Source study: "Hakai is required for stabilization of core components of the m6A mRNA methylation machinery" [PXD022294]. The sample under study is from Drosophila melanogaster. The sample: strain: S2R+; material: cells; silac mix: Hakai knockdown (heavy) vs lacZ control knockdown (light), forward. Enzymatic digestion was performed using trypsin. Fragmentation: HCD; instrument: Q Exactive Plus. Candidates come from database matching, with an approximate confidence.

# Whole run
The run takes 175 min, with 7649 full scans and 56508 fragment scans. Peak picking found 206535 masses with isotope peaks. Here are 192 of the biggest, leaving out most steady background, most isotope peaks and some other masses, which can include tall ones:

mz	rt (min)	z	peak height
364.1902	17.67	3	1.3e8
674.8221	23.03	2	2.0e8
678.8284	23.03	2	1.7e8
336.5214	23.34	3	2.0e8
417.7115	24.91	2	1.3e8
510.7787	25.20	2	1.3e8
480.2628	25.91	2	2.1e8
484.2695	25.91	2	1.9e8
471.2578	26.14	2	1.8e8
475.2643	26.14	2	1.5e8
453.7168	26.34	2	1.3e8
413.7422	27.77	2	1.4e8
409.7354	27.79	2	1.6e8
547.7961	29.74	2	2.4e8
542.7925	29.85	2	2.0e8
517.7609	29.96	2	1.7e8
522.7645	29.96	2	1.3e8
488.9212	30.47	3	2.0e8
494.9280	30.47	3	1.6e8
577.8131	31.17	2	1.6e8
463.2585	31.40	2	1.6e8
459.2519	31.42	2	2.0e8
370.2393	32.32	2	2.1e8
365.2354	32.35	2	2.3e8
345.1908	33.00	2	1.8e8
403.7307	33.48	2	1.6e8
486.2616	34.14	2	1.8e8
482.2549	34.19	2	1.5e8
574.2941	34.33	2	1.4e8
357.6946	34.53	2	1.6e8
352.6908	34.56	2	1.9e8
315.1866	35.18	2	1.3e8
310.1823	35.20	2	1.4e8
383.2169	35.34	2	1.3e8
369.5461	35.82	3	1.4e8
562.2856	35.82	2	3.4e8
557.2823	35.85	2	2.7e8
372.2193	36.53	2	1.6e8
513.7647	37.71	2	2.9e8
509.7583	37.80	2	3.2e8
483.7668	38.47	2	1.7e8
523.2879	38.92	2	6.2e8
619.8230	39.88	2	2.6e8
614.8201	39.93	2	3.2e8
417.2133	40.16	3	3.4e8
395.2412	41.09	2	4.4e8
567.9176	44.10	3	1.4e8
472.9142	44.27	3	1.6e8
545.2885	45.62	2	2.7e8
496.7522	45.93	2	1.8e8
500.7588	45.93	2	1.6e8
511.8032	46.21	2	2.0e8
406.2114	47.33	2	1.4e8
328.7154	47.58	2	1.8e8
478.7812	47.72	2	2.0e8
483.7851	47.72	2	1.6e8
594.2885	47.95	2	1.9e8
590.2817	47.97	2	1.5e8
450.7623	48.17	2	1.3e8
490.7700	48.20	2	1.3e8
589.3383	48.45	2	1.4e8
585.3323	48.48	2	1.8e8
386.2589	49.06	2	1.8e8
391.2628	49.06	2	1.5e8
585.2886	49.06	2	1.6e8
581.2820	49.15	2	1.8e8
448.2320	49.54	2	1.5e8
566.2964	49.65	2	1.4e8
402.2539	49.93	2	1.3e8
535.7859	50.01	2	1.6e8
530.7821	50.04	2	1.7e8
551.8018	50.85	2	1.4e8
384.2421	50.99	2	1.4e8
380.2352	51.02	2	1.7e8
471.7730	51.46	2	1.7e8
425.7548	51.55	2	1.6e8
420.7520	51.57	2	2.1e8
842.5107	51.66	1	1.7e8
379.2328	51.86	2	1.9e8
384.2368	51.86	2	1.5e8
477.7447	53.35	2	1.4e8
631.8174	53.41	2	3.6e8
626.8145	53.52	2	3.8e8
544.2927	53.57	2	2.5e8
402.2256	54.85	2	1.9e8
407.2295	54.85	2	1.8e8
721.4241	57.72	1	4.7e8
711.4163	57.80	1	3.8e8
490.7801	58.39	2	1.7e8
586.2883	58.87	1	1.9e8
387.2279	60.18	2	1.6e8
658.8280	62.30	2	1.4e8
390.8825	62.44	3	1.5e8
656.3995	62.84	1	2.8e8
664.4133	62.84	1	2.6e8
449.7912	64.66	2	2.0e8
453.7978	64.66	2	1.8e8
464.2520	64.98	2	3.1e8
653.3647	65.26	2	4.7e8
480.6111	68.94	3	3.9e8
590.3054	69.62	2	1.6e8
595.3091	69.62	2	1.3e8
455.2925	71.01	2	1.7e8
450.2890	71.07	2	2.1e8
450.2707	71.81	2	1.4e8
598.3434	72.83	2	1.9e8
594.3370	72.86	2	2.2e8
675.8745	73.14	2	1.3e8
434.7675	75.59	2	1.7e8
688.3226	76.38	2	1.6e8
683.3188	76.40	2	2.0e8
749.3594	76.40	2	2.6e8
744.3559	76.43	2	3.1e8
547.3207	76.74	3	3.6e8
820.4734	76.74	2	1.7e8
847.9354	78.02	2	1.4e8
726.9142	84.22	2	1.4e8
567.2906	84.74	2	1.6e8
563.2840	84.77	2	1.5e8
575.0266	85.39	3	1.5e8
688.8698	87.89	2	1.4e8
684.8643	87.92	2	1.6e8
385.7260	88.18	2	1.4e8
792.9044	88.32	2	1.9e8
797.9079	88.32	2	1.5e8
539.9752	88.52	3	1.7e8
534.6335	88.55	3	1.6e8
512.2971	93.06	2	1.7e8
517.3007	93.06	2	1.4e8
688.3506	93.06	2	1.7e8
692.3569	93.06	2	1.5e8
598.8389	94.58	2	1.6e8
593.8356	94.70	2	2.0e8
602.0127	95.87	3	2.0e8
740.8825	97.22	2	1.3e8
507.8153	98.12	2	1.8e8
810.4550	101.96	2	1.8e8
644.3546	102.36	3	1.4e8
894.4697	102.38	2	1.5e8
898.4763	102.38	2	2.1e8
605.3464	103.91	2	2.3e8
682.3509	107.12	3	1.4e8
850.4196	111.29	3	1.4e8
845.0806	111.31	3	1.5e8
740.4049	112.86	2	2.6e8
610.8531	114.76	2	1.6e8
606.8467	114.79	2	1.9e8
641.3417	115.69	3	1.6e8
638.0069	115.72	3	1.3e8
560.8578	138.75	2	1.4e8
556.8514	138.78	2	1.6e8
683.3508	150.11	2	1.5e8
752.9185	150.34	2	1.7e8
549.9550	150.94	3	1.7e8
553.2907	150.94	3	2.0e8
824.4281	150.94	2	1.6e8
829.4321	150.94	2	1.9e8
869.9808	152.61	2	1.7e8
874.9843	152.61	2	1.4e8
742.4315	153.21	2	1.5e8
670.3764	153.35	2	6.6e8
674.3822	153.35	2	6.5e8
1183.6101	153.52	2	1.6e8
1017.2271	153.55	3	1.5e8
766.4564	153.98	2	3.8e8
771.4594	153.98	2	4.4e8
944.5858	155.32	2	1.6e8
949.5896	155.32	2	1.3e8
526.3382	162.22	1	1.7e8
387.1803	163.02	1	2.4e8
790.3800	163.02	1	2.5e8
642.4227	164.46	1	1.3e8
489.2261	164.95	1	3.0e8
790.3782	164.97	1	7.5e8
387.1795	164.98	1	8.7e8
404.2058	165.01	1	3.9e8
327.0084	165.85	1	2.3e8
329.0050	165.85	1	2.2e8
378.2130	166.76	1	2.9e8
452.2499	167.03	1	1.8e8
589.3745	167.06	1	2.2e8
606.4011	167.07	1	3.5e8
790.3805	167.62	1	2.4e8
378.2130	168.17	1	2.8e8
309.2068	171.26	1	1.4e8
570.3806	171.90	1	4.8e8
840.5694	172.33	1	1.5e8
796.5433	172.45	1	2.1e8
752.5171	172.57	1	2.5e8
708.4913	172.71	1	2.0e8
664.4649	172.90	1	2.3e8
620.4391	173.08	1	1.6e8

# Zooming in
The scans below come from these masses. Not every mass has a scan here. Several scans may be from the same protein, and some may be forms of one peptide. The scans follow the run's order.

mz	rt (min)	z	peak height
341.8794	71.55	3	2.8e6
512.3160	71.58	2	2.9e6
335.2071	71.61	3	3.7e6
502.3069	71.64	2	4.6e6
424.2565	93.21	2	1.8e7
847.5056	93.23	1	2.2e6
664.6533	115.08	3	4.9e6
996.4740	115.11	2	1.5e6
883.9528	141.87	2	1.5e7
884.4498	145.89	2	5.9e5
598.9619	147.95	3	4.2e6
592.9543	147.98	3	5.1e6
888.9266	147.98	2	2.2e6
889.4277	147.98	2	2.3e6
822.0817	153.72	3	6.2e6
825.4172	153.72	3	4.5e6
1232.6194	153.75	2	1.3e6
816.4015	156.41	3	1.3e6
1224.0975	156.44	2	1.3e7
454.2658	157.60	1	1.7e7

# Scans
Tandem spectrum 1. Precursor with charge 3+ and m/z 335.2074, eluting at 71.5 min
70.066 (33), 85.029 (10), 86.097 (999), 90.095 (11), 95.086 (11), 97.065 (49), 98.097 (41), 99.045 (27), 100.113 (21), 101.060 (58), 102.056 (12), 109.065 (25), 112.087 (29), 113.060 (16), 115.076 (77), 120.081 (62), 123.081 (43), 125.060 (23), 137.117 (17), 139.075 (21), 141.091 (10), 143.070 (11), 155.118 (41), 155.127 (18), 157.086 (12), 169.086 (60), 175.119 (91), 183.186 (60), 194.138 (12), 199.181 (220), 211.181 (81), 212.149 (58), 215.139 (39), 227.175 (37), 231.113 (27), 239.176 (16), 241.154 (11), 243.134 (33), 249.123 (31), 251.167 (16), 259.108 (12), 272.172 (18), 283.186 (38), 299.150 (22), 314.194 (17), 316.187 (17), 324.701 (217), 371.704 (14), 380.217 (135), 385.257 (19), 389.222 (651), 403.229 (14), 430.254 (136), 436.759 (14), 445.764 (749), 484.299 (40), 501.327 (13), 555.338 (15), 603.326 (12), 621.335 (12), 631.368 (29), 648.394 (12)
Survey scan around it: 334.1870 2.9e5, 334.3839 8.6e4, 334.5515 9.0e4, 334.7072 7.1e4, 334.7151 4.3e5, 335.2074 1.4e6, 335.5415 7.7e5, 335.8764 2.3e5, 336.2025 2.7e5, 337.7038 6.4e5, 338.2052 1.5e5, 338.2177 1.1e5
Assigned peaks:
y1: 175.119
y4: 501.327
y4 2+: 251.167
y5: 648.394
y5 2+: 324.701
y6 2+: 389.222
y7 2+: 445.764
b2: 227.175
y2-NH3: 314.194
y4-NH3: 484.299
y5-NH3: 631.368
y5-NH3 2+: 316.187
y6-H2O 2+: 380.217
y7-H2O 2+: 436.759
a2: 199.181
int. LE-CO: 215.139
int. LE: 243.134
imm. L/I: 86.097
imm. E: 102.056
imm. R-NH3: 112.087
imm. F: 120.081
Candidates, best first: {"LLEFGLRR": "confident, 99%"}
Source protein: Nicotinate phosphoribosyltransferase (Naprt, Q9VQX4)

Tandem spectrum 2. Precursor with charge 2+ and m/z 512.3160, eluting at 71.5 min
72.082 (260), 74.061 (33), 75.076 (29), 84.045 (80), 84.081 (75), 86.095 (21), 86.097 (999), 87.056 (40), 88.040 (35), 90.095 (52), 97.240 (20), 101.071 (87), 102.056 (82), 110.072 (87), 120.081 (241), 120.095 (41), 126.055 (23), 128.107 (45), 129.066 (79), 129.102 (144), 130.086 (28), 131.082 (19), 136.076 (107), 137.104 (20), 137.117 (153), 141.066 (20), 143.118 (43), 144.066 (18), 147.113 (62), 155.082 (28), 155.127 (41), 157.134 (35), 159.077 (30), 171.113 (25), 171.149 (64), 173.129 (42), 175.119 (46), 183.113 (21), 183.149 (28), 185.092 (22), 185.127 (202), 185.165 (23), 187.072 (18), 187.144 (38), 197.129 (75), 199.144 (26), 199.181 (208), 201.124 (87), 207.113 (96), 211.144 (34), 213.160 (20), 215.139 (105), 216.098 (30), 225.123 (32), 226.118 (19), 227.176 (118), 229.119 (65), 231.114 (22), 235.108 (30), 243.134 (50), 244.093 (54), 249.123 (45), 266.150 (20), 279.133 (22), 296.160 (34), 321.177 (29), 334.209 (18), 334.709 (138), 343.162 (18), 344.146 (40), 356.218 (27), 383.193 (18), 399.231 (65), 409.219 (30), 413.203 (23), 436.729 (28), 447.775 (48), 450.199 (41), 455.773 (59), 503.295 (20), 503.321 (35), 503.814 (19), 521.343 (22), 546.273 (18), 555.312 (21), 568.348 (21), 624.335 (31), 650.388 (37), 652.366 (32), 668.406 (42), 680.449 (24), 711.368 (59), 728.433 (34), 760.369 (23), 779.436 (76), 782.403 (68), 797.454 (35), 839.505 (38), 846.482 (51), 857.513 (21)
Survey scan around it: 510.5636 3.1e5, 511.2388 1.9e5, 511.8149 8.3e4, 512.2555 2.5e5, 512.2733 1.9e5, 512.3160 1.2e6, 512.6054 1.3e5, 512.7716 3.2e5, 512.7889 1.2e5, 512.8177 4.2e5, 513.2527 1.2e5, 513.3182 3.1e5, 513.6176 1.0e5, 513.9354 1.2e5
Compared with scan 1, the neutral mass is about 20.02 Da heavier. The peaks in common include that scan's b2. Moved by the same mass, divided by the ion's charge: scan 1's y4 to 521.343, y5 to 668.406, y5 2+ to 334.709, y6 2+ to 399.231, y7 2+ to 455.773.
Assigned peaks:
y1: 185.127
y4: 521.343
y5: 668.406
y5 2+: 334.709
y6: 797.454
y6 2+: 399.231
y7 2+: 455.773
b2: 227.176
b3: 356.218
b7: 839.505
y2-NH3: 334.209
y6-H2O: 779.436
a2: 199.181
imm. E-H2O: 84.045
imm. L/I: 86.097
imm. E: 102.056
imm. F: 120.081
Candidates, best first: {"LLEFGLR[Label:13C(6)15N(4)]R[Label:13C(6)15N(4)]": "confident, 98%"}
Source protein: Nicotinate phosphoribosyltransferase (Naprt, Q9VQX4)

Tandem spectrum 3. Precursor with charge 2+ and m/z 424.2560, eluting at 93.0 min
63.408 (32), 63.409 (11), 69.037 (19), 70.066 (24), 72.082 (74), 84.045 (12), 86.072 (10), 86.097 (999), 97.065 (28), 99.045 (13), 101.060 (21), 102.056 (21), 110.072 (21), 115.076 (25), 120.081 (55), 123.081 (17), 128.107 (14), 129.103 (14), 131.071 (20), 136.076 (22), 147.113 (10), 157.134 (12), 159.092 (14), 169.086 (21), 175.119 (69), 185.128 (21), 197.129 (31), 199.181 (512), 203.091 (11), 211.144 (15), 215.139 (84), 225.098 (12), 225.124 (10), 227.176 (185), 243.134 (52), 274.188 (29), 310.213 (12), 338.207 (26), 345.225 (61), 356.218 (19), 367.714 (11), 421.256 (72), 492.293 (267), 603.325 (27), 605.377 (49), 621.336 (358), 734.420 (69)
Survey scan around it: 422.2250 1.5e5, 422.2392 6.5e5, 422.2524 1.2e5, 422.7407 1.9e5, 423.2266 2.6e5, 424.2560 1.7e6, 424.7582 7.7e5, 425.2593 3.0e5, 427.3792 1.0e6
Against scan 1, the neutral mass is about 156.10 Da lighter. Shared peaks include scan 1's b2 and y1. Shifted by that mass, divided by the ion's charge: scan 1's y4 to 345.225 (y3 here), y5 to 492.293 (y4 here), y7 2+ to 367.714 (y6 2+ here).
Assigned peaks:
y1: 175.119
y3: 345.225
y4: 492.293
y5: 621.336
y6: 734.420
y6 2+: 367.714
b2: 227.176
b3: 356.218
y5-H2O: 603.325
b3-H2O: 338.207
a2: 199.181
int. LE-CO: 215.139
int. LE-H2O: 225.124
int. LE: 243.134
imm. E-H2O: 84.045
imm. L/I: 86.097
imm. E: 102.056
imm. F: 120.081
Candidates, best first: {"LLEFGLR": "fairly confident, 95%"}
Source protein: Nicotinate phosphoribosyltransferase (Naprt, Q9VQX4)

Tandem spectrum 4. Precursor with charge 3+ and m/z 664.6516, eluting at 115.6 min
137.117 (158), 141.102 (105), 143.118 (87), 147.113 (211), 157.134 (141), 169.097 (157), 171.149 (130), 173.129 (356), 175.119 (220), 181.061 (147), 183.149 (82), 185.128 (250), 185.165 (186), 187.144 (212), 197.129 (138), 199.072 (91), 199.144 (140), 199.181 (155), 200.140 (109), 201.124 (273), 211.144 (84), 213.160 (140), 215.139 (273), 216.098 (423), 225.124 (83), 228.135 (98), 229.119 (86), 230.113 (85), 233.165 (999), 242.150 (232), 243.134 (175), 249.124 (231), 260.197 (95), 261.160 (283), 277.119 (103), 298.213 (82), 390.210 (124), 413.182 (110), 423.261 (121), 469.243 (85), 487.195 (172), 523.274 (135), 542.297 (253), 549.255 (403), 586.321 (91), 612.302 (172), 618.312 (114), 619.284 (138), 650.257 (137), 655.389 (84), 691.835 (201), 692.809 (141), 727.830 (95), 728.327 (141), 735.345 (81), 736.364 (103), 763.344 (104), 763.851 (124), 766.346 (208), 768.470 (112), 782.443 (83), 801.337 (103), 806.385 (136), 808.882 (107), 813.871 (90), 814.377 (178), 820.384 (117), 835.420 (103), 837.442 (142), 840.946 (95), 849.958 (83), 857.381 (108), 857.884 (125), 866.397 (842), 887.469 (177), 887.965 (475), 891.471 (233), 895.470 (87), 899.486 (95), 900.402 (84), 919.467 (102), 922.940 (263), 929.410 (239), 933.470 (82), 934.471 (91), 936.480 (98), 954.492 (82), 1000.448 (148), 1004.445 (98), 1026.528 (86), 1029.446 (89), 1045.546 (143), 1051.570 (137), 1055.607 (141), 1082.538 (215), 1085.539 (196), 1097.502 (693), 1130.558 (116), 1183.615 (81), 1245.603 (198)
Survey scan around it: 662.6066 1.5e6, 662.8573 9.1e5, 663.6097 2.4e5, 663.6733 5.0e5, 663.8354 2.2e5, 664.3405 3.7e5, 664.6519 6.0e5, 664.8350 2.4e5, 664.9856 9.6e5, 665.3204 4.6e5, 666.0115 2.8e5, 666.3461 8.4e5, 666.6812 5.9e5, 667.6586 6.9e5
Assigned peaks:
y1: 147.113
y2: 260.197
y3: 423.261
y9: 1082.538
y10: 1245.603
y11 2+: 691.835
y13 2+: 808.882
y14 2+: 866.397
y15 2+: 922.940
b2: 261.160
a2: 233.165
int. DSFH: 487.195
Candidates, best first: {"FLDSFHYSQSDIEYLK": "confident, 99%"}
Source protein: Nicotinate phosphoribosyltransferase (Naprt, Q9VQX4)

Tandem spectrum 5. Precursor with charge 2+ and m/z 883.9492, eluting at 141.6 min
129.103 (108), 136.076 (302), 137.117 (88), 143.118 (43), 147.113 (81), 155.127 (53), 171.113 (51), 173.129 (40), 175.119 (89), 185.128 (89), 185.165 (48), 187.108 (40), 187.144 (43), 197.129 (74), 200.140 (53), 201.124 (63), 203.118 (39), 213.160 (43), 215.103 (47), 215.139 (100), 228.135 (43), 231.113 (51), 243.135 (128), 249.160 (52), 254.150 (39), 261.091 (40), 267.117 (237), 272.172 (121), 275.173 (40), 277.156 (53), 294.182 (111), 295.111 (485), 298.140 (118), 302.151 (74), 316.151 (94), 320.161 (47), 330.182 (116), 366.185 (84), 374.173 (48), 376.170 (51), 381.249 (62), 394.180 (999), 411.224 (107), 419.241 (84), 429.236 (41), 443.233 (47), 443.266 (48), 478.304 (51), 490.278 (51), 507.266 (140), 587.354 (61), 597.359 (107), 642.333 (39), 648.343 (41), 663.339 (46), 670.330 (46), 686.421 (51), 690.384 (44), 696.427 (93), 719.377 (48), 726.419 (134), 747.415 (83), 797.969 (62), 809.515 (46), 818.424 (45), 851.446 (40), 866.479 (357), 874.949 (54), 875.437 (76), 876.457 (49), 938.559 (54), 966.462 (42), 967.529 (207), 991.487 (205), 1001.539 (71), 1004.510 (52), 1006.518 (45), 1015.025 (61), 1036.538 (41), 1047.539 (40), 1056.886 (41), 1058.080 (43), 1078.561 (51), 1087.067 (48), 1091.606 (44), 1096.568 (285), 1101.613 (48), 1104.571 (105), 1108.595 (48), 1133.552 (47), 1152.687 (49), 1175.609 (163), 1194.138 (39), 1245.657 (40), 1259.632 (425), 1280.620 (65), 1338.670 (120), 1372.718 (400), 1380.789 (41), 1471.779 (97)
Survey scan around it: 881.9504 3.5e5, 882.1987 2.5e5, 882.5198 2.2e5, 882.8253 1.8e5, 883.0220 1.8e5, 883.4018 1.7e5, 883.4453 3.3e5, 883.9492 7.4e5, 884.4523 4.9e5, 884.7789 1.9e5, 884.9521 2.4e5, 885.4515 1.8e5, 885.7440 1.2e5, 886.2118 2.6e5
Assigned peaks:
y1: 175.119
y2: 272.172
y3: 419.241
y4: 490.278
y7: 747.415
y8: 876.457
y9: 991.487
y10: 1104.571
y11: 1175.609
y12: 1338.670
b2: 215.103
b3: 316.151
b4: 429.236
b6: 663.339
b3-H2O: 298.140
b4-H2O: 411.224
a2: 187.108
prec-H2O 2+: 874.949
prec-NH3 2+: 875.437
imm. Y: 136.076
Candidates, best first: {"DVTLYAIDEGTVAFPR": "fairly confident, 90%"}
Source protein: Nicotinate phosphoribosyltransferase (Naprt, Q9VQX4)
Apparently also in the isolation window: M[Oxidation]FVLYETPAGYAIFK, charge 2, m/z 883.45; its peaks: y1 147.113, y2 294.182, b2 295.111, b3 394.180, y4 478.304, b4 507.266, b5 670.330, y8 866.479, y9 967.529, y10 1096.568, y11 1259.632, y12 1372.718, y13 1471.779

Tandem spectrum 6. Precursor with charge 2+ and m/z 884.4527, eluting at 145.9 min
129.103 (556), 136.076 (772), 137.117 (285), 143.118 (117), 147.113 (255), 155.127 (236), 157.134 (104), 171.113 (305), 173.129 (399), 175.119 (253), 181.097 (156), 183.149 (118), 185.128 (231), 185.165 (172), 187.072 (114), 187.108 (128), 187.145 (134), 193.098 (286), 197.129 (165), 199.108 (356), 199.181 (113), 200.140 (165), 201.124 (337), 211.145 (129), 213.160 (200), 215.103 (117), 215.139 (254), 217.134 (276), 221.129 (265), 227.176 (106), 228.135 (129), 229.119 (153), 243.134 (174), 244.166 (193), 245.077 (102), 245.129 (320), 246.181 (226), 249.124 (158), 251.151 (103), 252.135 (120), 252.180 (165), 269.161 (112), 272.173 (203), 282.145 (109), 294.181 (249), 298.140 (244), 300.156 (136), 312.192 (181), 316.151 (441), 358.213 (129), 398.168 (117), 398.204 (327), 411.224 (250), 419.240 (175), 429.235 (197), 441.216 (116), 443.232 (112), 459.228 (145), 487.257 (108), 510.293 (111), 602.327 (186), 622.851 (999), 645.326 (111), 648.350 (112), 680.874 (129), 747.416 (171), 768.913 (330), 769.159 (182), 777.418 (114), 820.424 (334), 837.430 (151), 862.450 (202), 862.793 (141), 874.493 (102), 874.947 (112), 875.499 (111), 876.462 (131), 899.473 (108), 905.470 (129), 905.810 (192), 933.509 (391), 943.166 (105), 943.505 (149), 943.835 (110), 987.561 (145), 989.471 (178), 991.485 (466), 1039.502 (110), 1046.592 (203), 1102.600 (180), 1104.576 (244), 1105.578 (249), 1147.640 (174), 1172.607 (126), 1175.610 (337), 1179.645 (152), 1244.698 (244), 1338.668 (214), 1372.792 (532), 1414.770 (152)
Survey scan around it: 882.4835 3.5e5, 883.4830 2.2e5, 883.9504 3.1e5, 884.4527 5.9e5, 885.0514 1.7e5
Assigned peaks:
y1: 175.119
y2: 272.173
y3: 419.240
y7: 747.416
y8: 876.462
y9: 991.485
y10: 1104.576
y11: 1175.610
y12: 1338.668
b2: 215.103
b3: 316.151
b4: 429.235
b3-H2O: 298.140
b4-H2O: 411.224
b6-H2O: 645.326
a2: 187.108
prec-H2O 2+: 874.947
int. AID: 300.156
imm. Y: 136.076
y10 isotope: 1105.578
Candidates, best first: {"DVTLYAIDEGTVAFPR selected as M+1": "confident, 99%"}
Source protein: Nicotinate phosphoribosyltransferase (Naprt, Q9VQX4)

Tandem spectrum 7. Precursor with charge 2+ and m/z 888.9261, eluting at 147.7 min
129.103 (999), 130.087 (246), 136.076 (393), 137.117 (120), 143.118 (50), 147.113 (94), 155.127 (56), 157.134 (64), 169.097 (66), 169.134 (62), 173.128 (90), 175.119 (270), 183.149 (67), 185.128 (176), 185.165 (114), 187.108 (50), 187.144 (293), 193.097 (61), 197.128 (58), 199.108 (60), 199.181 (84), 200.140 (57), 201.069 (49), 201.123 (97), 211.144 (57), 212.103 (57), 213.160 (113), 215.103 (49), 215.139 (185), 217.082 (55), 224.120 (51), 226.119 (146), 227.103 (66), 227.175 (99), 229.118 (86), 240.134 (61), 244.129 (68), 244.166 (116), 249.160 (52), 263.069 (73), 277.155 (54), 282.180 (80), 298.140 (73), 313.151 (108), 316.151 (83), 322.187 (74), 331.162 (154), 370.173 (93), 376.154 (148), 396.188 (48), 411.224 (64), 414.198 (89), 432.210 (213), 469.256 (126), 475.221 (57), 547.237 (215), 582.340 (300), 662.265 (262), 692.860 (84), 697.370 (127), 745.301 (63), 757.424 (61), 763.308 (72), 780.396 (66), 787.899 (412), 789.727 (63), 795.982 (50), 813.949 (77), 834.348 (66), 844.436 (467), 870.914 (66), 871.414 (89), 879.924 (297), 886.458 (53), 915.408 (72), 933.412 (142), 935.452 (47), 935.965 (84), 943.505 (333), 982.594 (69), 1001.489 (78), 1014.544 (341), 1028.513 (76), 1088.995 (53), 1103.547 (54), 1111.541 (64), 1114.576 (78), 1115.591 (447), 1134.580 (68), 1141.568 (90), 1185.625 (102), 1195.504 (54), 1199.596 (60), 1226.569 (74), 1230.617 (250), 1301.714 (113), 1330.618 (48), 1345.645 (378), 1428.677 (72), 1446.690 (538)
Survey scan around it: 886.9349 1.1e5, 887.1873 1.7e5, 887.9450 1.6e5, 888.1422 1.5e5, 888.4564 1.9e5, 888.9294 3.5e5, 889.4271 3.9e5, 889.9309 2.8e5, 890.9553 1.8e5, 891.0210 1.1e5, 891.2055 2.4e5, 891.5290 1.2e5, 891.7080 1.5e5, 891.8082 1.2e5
Assigned peaks:
y1: 175.119
y2: 322.187
y3: 469.256
y4: 582.340
y5: 697.370
y6: 844.436
y7: 943.505
y8: 1014.544
y9: 1115.591
y10: 1230.617
y11: 1345.645
y12: 1446.690
y13 2+: 787.899
b3: 331.162
b4: 432.210
b5: 547.237
b6: 662.265
b7: 763.308
b8: 834.348
b9: 933.412
b11: 1195.504
y12-H2O: 1428.677
b3-H2O: 313.151
b4-H2O: 414.198
b7-H2O: 745.301
b9-H2O: 915.408
prec-H2O 2+: 879.924
int. DL-CO: 201.123
int. TD: 217.082
int. DL: 229.118
int. DK: 244.129
Candidates, best first: {"SDKTDDTAVFDLFFR": "confident, 99%"}
Source protein: Nicotinate phosphoribosyltransferase (Naprt, Q9VQX4)

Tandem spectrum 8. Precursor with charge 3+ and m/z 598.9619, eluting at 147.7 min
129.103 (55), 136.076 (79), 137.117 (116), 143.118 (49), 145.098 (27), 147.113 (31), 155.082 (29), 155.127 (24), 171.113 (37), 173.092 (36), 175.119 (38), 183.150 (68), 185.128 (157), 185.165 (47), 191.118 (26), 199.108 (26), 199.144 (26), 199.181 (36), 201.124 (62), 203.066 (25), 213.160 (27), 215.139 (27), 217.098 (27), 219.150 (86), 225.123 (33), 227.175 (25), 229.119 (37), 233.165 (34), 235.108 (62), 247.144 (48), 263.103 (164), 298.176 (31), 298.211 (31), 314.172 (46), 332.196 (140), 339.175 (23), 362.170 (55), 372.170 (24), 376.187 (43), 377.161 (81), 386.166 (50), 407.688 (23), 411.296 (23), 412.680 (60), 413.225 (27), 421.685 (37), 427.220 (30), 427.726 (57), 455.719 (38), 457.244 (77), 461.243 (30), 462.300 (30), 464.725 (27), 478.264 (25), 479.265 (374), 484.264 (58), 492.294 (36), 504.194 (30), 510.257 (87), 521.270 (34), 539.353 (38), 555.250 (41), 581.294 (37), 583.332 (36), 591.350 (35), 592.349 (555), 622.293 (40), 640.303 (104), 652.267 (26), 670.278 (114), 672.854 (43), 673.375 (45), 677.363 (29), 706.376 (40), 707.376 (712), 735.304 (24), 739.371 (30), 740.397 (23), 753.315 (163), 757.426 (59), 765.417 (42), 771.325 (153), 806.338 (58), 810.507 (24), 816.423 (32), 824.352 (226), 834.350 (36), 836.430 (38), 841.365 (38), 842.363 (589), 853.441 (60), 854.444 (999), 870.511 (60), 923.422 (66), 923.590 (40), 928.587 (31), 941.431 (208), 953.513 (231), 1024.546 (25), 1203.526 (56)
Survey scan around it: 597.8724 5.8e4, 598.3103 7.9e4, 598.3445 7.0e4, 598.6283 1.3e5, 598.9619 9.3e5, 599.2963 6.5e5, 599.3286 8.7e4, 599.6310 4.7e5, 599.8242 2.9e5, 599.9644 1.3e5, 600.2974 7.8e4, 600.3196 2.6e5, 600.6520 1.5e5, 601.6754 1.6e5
Assigned peaks:
y1: 185.128
y2: 332.196
y3: 479.265
y4: 592.349
y5: 707.376
y6: 854.444
y6 2+: 427.726
y7: 953.513
y8: 1024.546
b2: 203.066
b3: 339.175
b5: 555.250
b6: 670.278
b7: 771.325
b7 2+: 386.166
b8: 842.363
b8 2+: 421.685
b9: 941.431
b11: 1203.526
y6-H2O: 836.430
b6-H2O: 652.267
b7-H2O: 753.315
b7-H2O 2+: 377.161
b8-H2O: 824.352
b8-H2O 2+: 412.680
b9-H2O: 923.422
int. AV-CO: 143.118
int. TA-CO: 145.098
int. TA-H2O: 155.082
int. AV: 171.113
int. TA: 173.092
int. DL-CO: 201.124
int. VF-CO: 219.150
int. DL: 229.119
int. FD-CO: 235.108
int. VF: 247.144
int. FD: 263.103
int. VFD: 362.170
int. FDL: 376.187
Candidates, best first: {"SDK[Label:13C(6)15N(2)]TDDTAVFDLFFR[Label:13C(6)15N(4)]": "confident, 99%"}
Source protein: Nicotinate phosphoribosyltransferase (Naprt, Q9VQX4)

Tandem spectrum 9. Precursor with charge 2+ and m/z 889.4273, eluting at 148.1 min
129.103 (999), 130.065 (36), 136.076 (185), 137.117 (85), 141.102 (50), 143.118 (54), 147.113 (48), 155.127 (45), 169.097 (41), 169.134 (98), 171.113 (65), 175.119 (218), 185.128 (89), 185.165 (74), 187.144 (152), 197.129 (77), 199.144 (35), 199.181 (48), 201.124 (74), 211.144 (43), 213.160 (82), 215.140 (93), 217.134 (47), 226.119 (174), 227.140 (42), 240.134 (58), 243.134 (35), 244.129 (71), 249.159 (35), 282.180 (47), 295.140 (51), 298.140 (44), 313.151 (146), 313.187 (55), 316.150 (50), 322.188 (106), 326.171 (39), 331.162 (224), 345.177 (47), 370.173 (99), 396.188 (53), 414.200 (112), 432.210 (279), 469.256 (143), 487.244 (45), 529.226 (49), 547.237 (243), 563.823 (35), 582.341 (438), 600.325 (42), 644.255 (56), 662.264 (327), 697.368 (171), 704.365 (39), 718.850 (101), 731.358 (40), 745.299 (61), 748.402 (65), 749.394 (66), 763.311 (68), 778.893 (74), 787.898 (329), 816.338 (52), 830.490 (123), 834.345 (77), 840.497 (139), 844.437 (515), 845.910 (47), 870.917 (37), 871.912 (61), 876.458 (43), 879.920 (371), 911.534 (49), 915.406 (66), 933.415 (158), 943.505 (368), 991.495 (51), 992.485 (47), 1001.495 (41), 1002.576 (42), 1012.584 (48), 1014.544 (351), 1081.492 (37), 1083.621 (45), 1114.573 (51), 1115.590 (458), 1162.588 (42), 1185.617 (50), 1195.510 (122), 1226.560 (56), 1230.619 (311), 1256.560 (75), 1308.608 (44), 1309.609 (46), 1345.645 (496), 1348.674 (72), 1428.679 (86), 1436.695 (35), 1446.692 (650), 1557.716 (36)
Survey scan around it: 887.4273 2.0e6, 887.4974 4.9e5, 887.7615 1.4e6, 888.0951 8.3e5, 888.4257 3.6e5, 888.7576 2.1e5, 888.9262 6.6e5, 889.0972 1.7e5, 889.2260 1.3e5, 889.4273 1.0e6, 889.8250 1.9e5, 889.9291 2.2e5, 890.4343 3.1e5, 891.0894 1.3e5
Assigned peaks:
y1: 175.119
y2: 322.188
y3: 469.256
y4: 582.341
y5: 697.368
y6: 844.437
y7: 943.505
y8: 1014.544
y9: 1115.590
y10: 1230.619
y11: 1345.645
y12: 1446.692
y13 2+: 787.898
b3: 331.162
b4: 432.210
b5: 547.237
b6: 662.264
b7: 763.311
b8: 834.345
b9: 933.415
b11: 1195.510
b12: 1308.608
y12-H2O: 1428.679
y13-H2O 2+: 778.893
b3-H2O: 313.151
b4-H2O: 414.200
b5-H2O: 529.226
b6-H2O: 644.255
b7-H2O: 745.299
b8-H2O: 816.338
b9-H2O: 915.406
prec-H2O 2+: 879.920
int. AV-CO: 143.118
int. AV: 171.113
int. DK: 244.129
int. DKT: 345.177
b12 isotope: 1309.609
Candidates, best first: {"SDKTDDTAVFDLFFR selected as M+1": "confident, 99%"}
Source protein: Nicotinate phosphoribosyltransferase (Naprt, Q9VQX4)

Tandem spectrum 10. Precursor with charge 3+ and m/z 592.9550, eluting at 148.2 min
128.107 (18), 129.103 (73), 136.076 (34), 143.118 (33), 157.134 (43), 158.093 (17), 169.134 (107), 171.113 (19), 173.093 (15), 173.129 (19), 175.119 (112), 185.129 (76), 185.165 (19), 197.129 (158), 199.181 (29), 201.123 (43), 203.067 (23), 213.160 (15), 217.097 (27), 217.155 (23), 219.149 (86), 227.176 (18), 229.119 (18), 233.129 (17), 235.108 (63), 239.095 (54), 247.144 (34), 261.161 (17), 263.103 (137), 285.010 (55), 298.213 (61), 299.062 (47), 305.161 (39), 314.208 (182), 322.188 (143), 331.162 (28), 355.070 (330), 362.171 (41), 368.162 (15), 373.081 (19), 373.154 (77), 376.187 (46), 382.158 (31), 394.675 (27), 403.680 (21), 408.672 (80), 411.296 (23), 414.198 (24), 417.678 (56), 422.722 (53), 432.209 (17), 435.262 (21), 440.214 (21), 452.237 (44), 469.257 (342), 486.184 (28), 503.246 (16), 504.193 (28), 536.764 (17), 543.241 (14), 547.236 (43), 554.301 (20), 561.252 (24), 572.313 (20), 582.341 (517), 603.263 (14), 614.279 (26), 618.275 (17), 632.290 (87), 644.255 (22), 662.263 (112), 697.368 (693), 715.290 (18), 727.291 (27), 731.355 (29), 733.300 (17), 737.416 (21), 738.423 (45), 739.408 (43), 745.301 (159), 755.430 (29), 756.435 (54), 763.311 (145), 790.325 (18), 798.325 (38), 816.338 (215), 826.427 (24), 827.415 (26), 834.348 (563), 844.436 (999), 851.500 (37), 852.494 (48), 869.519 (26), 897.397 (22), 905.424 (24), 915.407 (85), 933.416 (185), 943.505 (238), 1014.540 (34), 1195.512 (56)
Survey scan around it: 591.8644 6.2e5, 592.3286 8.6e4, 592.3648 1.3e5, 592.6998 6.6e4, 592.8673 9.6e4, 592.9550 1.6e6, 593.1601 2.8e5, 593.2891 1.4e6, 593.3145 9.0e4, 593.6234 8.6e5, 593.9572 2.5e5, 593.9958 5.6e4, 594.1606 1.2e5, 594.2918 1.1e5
Same neutral mass as scan 7, in a different charge state and at about the same time. Shared peaks include scan 7's y1, y2, y3, y4, y5, y6, y7 and y8.
Assigned peaks:
y1: 175.119
y2: 322.188
y3: 469.257
y4: 582.341
y5: 697.368
y6: 844.436
y6 2+: 422.722
y7: 943.505
y8: 1014.540
b2: 203.067
b3: 331.162
b4: 432.209
b5: 547.236
b6: 662.263
b7: 763.311
b7 2+: 382.158
b8: 834.348
b8 2+: 417.678
b9: 933.416
b11: 1195.512
y1-NH3: 158.093
y2-NH3: 305.161
y6-H2O: 826.427
y6-NH3: 827.415
b4-H2O: 414.198
b6-H2O: 644.255
b7-H2O: 745.301
b7-H2O 2+: 373.154
b8-H2O: 816.338
b8-H2O 2+: 408.672
b9-H2O: 915.407
a9: 905.424
int. AV-CO: 143.118
int. AV: 171.113
int. TA: 173.093
int. DL-CO: 201.123
int. VF-CO: 219.149
int. DL: 229.119
int. FD-CO: 235.108
int. VF: 247.144
int. LF: 261.161
int. FD: 263.103
int. VFD: 362.171
int. FDL: 376.187
Candidates, best first: {"SDKTDDTAVFDLFFR": "confident, 99%"}
Source protein: Nicotinate phosphoribosyltransferase (Naprt, Q9VQX4)
Apparently also in the isolation window: ALIIENTLPVV, charge 2, m/z 591.36; its peaks: b2 185.129, y2 217.155, b3 298.213, y3 314.208, b4 411.296, b7 755.430

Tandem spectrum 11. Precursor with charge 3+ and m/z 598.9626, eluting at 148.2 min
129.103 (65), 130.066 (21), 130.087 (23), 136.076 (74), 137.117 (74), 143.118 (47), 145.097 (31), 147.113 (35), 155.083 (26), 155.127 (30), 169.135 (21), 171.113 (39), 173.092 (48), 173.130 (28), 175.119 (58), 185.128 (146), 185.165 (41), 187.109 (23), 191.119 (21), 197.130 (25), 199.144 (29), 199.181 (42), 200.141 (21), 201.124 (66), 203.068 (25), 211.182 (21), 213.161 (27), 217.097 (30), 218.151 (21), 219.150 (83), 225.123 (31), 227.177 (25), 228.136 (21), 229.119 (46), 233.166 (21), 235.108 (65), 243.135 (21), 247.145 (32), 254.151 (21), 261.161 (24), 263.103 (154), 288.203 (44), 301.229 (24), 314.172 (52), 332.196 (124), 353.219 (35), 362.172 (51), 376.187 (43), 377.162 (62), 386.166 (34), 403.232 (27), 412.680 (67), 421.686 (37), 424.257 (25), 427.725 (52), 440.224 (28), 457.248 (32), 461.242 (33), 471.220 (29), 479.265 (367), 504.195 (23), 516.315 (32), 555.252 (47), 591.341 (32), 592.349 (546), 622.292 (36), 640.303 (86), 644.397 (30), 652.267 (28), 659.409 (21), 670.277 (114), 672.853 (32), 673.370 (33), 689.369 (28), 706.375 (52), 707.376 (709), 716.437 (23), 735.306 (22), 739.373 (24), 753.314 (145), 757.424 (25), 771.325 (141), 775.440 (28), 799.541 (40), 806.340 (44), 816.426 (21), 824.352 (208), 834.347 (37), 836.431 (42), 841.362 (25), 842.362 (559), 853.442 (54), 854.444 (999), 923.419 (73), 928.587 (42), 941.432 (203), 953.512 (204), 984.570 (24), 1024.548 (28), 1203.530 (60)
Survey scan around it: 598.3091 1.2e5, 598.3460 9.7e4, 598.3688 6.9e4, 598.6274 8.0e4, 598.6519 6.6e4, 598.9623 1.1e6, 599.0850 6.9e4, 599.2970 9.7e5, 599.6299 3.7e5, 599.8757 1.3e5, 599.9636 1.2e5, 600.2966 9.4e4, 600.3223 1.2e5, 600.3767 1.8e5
The same precursor as scan 8 and at about the same time. Shared peaks include that scan's y2, y3, y4, y5, y6, y6 2+, y7 and y8.
Assigned peaks:
y1: 185.128
y2: 332.196
y3: 479.265
y4: 592.349
y5: 707.376
y6: 854.444
y6 2+: 427.725
y7: 953.512
y8: 1024.548
b2: 203.068
b4: 440.224
b5: 555.252
b6: 670.277
b7: 771.325
b7 2+: 386.166
b8: 842.362
b8 2+: 421.686
b9: 941.432
b9 2+: 471.220
b11: 1203.530
y5-H2O: 689.369
y6-H2O: 836.431
b6-H2O: 652.267
b7-H2O: 753.314
b7-H2O 2+: 377.162
b8-H2O: 824.352
b8-H2O 2+: 412.680
b9-H2O: 923.419
int. AV-CO: 143.118
int. TA-CO: 145.097
int. TA-H2O: 155.083
int. AV: 171.113
int. TA: 173.092
int. DL-CO: 201.124
int. VF-CO: 219.150
int. DL: 229.119
int. LF-CO: 233.166
int. FD-CO: 235.108
int. VF: 247.145
int. LF: 261.161
int. FD: 263.103
int. VFD: 362.172
int. FDL: 376.187
Candidates, best first: {"SDK[Label:13C(6)15N(2)]TDDTAVFDLFFR[Label:13C(6)15N(4)]": "confident, 99%"}
Source protein: Nicotinate phosphoribosyltransferase (Naprt, Q9VQX4)

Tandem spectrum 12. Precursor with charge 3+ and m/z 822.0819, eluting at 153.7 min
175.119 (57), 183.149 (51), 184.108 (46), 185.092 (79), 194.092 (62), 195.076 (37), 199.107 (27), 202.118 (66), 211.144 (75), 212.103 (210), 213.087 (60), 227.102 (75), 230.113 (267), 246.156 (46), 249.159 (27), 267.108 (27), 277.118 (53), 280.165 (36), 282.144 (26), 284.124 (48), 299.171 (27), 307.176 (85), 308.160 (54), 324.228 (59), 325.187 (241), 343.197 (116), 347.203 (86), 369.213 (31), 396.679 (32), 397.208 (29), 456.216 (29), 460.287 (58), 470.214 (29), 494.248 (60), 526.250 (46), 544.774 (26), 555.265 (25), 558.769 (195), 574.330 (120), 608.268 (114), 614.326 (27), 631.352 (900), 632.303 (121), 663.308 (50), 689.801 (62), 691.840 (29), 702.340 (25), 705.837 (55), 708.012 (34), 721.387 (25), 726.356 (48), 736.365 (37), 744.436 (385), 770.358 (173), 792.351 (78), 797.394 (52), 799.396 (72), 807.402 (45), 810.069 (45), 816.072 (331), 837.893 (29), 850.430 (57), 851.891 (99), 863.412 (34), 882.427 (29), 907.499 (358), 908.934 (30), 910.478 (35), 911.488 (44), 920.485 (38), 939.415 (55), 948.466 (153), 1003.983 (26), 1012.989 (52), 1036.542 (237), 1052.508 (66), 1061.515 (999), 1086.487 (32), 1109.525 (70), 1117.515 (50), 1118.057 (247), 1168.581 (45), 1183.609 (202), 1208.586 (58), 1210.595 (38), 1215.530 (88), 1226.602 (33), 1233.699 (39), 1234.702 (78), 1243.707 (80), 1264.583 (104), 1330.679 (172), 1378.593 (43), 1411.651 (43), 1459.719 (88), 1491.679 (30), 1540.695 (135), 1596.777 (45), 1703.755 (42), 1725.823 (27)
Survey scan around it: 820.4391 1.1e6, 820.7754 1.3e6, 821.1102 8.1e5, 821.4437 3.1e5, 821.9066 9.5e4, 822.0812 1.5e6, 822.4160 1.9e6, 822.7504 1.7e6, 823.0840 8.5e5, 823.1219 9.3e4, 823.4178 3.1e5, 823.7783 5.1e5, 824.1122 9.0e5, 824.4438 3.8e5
Assigned peaks:
y1: 175.119
y2: 246.156
y3: 347.203
y4: 460.287
y5: 574.330
y6: 631.352
y7: 744.436
y8: 907.499
y9: 1036.542
y10: 1183.609
y11: 1330.679
y12: 1459.719
y13: 1596.777
y14: 1725.823
y14 2+: 863.412
y16 2+: 948.466
y17 2+: 1012.989
y18 2+: 1061.515
y18 3+: 708.012
y19 2+: 1118.057
y20 2+: 1168.581
b2: 230.113
b3: 343.197
y6-NH3: 614.326
y6-H2O 2+: 307.176
y17-H2O 2+: 1003.983
y18-H2O 2+: 1052.508
b2-H2O: 212.103
b2-NH3: 213.087
b3-H2O: 325.187
b7-H2O: 721.387
b8-H2O: 850.430
b9-H2O 2+: 494.248
b10-NH3: 1117.515
b10-H2O 2+: 558.769
b11-NH3: 1264.583
b11-H2O 2+: 632.303
b12-NH3: 1411.651
b12-H2O 2+: 705.837
b13-NH3: 1540.695
b13-H2O 2+: 770.358
b14-NH3: 1703.755
b14-H2O 2+: 851.891
a2: 202.118
prec-H2O 3+: 816.072
int. LP-CO: 183.149
int. PE-CO: 199.107
int. LP: 211.144
int. PE: 227.102
int. EH: 267.108
int. EF: 277.118
int. PEG: 284.124
int. LPEG: 397.208
int. PEGIE: 526.250
int. PEGIEH: 663.308
Candidates, best first: {"QTLPEGIEHEFFEYLGNLTAR": "confident, 99%"}
Source protein: Nicotinate phosphoribosyltransferase (Naprt, Q9VQX4)

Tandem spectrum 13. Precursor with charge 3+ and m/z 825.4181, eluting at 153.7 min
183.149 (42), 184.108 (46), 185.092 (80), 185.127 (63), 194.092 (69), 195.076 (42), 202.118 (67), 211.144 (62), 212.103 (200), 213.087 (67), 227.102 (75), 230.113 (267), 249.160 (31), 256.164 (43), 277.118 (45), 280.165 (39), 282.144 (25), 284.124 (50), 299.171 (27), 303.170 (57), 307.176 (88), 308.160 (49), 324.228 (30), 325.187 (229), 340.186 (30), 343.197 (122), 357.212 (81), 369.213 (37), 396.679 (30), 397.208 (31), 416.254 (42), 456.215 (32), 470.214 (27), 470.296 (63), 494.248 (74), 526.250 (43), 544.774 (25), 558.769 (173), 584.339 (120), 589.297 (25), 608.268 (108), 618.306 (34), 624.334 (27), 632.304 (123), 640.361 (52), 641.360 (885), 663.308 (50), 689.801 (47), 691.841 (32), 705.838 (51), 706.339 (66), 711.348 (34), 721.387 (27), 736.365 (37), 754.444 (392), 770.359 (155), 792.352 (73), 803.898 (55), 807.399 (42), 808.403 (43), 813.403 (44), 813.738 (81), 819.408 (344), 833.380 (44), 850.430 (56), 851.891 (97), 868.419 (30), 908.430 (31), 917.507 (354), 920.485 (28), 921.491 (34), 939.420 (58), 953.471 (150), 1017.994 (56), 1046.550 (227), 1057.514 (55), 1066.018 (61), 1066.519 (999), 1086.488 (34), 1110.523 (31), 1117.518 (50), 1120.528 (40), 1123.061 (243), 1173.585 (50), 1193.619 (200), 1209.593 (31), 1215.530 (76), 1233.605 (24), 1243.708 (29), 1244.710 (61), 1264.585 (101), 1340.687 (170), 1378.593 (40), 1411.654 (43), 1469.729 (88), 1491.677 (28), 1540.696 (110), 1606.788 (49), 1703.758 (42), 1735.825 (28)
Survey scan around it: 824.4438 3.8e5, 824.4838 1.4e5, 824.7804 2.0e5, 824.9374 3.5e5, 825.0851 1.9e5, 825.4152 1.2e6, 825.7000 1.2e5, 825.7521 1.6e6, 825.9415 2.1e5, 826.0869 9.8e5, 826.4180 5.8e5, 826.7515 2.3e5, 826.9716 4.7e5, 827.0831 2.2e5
Compared with scan 12, this peptide measures about 10.01 Da heavier. Recurring here: that scan's b2 and b3. Shifted by that mass: scan 12's y1 to 185.127, y2 to 256.164, y3 to 357.212, y4 to 470.296, y5 to 584.339.
Assigned peaks:
y1: 185.127
y2: 256.164
y3: 357.212
y4: 470.296
y5: 584.339
y6: 641.360
y7: 754.444
y8: 917.507
y9: 1046.550
y10: 1193.619
y11: 1340.687
y12: 1469.729
y13: 1606.788
y13 2+: 803.898
y14: 1735.825
y14 2+: 868.419
y16 2+: 953.471
y17 2+: 1017.994
y18 2+: 1066.519
y18 3+: 711.348
y19 2+: 1123.061
y20 2+: 1173.585
b2: 230.113
b3: 343.197
y3-NH3: 340.186
y6-NH3: 624.334
y7-NH3 2+: 369.213
y18-H2O 2+: 1057.514
b2-H2O: 212.103
b2-NH3: 213.087
b3-H2O: 325.187
b7-H2O: 721.387
b8-H2O: 850.430
b9-H2O 2+: 494.248
b10-NH3: 1117.518
b10-H2O 2+: 558.769
b11-NH3: 1264.585
b11-H2O 2+: 632.304
b12-NH3: 1411.654
b12-H2O 2+: 705.838
b13-NH3: 1540.696
b13-H2O 2+: 770.359
b14-NH3: 1703.758
b14-H2O 2+: 851.891
b15-H2O 2+: 908.430
a2: 202.118
prec-H2O 3+: 819.408
int. LP-CO: 183.149
int. LP: 211.144
int. PE: 227.102
int. EF: 277.118
int. PEG: 284.124
int. LPEG: 397.208
int. PEGIE: 526.250
int. PEGIEH: 663.308
b12-H2O 2+ isotope: 706.339
Candidates, best first: {"QTLPEGIEHEFFEYLGNLTAR[Label:13C(6)15N(4)]": "confident, 99%"}
Source protein: Nicotinate phosphoribosyltransferase (Naprt, Q9VQX4)

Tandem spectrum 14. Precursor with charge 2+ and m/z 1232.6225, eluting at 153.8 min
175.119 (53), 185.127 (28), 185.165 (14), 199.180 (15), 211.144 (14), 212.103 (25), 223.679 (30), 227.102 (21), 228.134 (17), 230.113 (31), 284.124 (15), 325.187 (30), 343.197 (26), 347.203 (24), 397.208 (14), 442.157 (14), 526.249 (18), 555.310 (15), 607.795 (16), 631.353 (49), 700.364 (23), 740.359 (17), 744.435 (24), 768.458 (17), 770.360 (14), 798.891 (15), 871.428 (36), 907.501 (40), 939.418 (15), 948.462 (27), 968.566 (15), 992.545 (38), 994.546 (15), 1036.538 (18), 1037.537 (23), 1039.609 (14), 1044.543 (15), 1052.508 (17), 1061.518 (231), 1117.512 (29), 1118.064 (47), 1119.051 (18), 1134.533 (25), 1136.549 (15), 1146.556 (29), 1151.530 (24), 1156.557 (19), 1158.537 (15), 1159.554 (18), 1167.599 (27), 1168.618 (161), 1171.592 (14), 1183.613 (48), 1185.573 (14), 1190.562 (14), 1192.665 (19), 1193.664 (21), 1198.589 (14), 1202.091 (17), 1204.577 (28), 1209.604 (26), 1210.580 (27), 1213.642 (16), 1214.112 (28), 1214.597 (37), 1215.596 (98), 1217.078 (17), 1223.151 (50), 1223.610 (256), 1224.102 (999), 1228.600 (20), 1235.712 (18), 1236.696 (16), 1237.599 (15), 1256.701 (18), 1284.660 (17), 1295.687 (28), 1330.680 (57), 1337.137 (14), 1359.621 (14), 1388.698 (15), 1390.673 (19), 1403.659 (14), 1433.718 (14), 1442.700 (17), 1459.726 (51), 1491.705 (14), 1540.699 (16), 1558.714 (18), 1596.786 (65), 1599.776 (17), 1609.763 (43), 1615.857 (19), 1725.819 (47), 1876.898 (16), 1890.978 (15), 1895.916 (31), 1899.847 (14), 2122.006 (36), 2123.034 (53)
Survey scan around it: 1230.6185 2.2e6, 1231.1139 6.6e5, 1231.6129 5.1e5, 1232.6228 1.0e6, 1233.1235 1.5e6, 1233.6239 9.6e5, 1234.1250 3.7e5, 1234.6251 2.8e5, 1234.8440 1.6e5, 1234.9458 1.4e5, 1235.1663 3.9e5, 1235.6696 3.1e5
The same neutral mass as scan 12, at another charge and at about the same time. The peaks in common include that scan's y10, y11, y12, y13, y14, y16 2+, y18 2+ and y19 2+.
Assigned peaks:
y1: 175.119
y3: 347.203
y6: 631.353
y7: 744.435
y8: 907.501
y9: 1036.538
y10: 1183.613
y11: 1330.680
y12: 1459.726
y13: 1596.786
y13 2+: 798.891
y14: 1725.819
y16: 1895.916
y16 2+: 948.462
y18: 2122.006
y18 2+: 1061.518
y19 2+: 1118.064
b2: 230.113
b3: 343.197
b10: 1134.533
y12-NH3: 1442.700
y18-H2O 2+: 1052.508
y20-H2O 2+: 1159.554
b2-H2O: 212.103
b3-H2O: 325.187
b10-NH3: 1117.512
b13-NH3: 1540.699
b13-H2O 2+: 770.360
b20-H2O 2+: 1136.549
prec-H2O 2+: 1223.610
prec-NH3 2+: 1224.102
int. LP: 211.144
int. PE: 227.102
int. NL: 228.134
int. PEG: 284.124
int. LPEG: 397.208
int. PEGIE: 526.249
Candidates, best first: {"QTLPEGIEHEFFEYLGNLTAR": "fairly confident, 90%"}
Source protein: Nicotinate phosphoribosyltransferase (Naprt, Q9VQX4)

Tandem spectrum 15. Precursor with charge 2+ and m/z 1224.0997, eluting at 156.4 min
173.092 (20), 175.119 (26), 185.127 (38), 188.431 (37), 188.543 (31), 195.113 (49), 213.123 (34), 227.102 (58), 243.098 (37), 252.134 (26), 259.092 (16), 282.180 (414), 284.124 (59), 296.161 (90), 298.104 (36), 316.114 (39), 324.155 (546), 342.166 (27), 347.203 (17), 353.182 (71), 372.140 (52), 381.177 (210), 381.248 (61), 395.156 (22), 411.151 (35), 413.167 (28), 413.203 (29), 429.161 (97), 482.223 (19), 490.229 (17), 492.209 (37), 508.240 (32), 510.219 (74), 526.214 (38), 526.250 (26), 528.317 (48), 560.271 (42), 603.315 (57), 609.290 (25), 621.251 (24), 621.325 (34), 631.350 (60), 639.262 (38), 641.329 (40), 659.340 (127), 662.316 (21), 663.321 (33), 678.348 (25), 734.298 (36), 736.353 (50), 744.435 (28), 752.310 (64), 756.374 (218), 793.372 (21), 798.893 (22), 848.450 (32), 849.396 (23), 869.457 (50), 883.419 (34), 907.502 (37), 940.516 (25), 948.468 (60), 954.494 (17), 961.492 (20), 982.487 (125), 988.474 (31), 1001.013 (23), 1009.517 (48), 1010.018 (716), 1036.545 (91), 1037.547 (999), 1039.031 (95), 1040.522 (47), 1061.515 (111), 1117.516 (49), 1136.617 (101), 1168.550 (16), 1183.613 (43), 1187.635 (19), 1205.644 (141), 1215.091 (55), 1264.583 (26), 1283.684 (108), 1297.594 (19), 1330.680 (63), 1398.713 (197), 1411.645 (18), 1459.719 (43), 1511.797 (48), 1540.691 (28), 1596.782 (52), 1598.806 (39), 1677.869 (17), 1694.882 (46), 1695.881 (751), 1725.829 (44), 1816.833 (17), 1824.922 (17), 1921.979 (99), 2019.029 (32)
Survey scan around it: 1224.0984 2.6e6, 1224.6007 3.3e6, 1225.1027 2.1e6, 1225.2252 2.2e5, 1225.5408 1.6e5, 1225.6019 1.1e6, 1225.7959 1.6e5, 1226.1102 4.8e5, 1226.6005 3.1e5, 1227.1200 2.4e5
Relative to scan 12, this peptide measures about 17.04 Da lighter. Shared peaks include that scan's y9, y10, y11, y12, y13, y14, y16 2+ and y18 2+.
Assigned peaks:
y1: 175.119
y3: 347.203
y6: 631.350
y7: 744.435
y8: 907.502
y9: 1036.545
y10: 1183.613
y11: 1330.680
y12: 1459.719
y13: 1596.782
y13 2+: 798.893
y14: 1725.829
y16 2+: 948.468
y18 2+: 1061.515
b6: 609.290
b9: 988.474
b10: 1117.516
b11: 1264.583
b12: 1411.645
b13: 1540.691
b15: 1816.833
prec-H2O 2+: 1215.091
Candidates, best first: {"[Gln->pyro-Glu]-QTLPEGIEHEFFEYLGNLTAR": "fairly confident, 90%"}
Source protein: Nicotinate phosphoribosyltransferase (Naprt, Q9VQX4)

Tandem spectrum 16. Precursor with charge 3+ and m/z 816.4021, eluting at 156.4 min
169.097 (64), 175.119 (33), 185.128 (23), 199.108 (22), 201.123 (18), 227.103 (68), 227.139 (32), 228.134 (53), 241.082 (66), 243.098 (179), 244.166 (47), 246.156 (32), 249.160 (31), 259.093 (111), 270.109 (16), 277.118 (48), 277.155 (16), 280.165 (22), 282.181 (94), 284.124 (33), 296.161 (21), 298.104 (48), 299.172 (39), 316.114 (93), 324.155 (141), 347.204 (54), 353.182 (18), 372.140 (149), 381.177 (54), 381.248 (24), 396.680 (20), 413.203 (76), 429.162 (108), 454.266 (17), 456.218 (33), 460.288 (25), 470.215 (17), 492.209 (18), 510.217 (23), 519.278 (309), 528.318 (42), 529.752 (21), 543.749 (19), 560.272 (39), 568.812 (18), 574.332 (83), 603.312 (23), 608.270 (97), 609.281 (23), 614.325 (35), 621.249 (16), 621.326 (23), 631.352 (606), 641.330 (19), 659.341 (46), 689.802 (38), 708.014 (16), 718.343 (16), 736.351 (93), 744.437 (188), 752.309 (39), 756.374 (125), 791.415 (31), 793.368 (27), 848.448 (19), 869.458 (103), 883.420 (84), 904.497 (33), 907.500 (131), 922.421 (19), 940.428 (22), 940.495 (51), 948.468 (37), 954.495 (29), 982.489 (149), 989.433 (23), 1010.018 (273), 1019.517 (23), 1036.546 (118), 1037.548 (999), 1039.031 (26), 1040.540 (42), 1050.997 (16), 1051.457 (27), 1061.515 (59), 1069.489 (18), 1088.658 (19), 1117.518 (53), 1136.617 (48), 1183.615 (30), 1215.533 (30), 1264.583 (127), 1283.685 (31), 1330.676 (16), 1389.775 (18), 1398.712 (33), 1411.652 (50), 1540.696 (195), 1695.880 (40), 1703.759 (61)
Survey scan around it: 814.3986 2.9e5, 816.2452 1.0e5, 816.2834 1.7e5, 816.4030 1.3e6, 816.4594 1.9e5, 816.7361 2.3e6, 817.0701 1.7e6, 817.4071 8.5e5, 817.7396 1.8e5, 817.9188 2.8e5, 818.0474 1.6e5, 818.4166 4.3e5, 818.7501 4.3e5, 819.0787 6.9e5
Same neutral mass as scan 15, at another charge and at about the same time. Shared peaks include scan 15's y6, y7, y8, y9, y10, y11, y16 2+ and y18 2+.
Assigned peaks:
y1: 175.119
y2: 246.156
y3: 347.204
y4: 460.288
y5: 574.332
y6: 631.352
y7: 744.437
y8: 907.500
y9: 1036.546
y10: 1183.615
y11: 1330.676
y16 2+: 948.468
y18 2+: 1061.515
y18 3+: 708.014
b10: 1117.518
b11: 1264.583
b12: 1411.652
b13: 1540.696
b14: 1703.759
b18 2+: 1050.997
y6-NH3: 614.325
y9-NH3: 1019.517
int. PEG: 284.124
Candidates, best first: {"[Gln->pyro-Glu]-QTLPEGIEHEFFEYLGNLTAR": "confident, 99%"}
Source protein: Nicotinate phosphoribosyltransferase (Naprt, Q9VQX4)

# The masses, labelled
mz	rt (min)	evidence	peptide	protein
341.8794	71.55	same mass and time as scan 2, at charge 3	LLEFGLR[Label:13C(6)15N(4)]R[Label:13C(6)15N(4)]	Naprt
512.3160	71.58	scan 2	LLEFGLR[Label:13C(6)15N(4)]R[Label:13C(6)15N(4)]	Naprt
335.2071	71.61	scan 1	LLEFGLRR	Naprt
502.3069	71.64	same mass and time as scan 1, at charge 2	LLEFGLRR	Naprt
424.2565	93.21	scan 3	LLEFGLR	Naprt
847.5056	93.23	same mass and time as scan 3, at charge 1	LLEFGLR	Naprt
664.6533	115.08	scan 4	FLDSFHYSQSDIEYLK	Naprt
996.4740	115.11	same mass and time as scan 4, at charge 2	FLDSFHYSQSDIEYLK	Naprt
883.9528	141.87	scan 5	DVTLYAIDEGTVAFPR	Naprt
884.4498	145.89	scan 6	DVTLYAIDEGTVAFPR selected as M+1	Naprt
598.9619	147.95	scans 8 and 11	SDK[Label:13C(6)15N(2)]TDDTAVFDLFFR[Label:13C(6)15N(4)]	Naprt
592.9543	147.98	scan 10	SDKTDDTAVFDLFFR	Naprt
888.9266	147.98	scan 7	SDKTDDTAVFDLFFR	Naprt
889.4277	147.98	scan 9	SDKTDDTAVFDLFFR selected as M+1	Naprt
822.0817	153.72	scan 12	QTLPEGIEHEFFEYLGNLTAR	Naprt
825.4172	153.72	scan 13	QTLPEGIEHEFFEYLGNLTAR[Label:13C(6)15N(4)]	Naprt
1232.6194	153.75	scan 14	QTLPEGIEHEFFEYLGNLTAR	Naprt
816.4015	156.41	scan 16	[Gln->pyro-Glu]-QTLPEGIEHEFFEYLGNLTAR	Naprt
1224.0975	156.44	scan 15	[Gln->pyro-Glu]-QTLPEGIEHEFFEYLGNLTAR	Naprt
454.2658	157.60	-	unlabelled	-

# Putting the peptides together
- Scans 1, 2, 3, 4, 5, 6, 7, 8, 9, 10, 11, 12, 13, 14, 15 and 16: 6 peptides of Nicotinate phosphoribosyltransferase (Naprt, Q9VQX4). These scans cover residues 44-58, 78-130 and 177-184 of its 555 residues.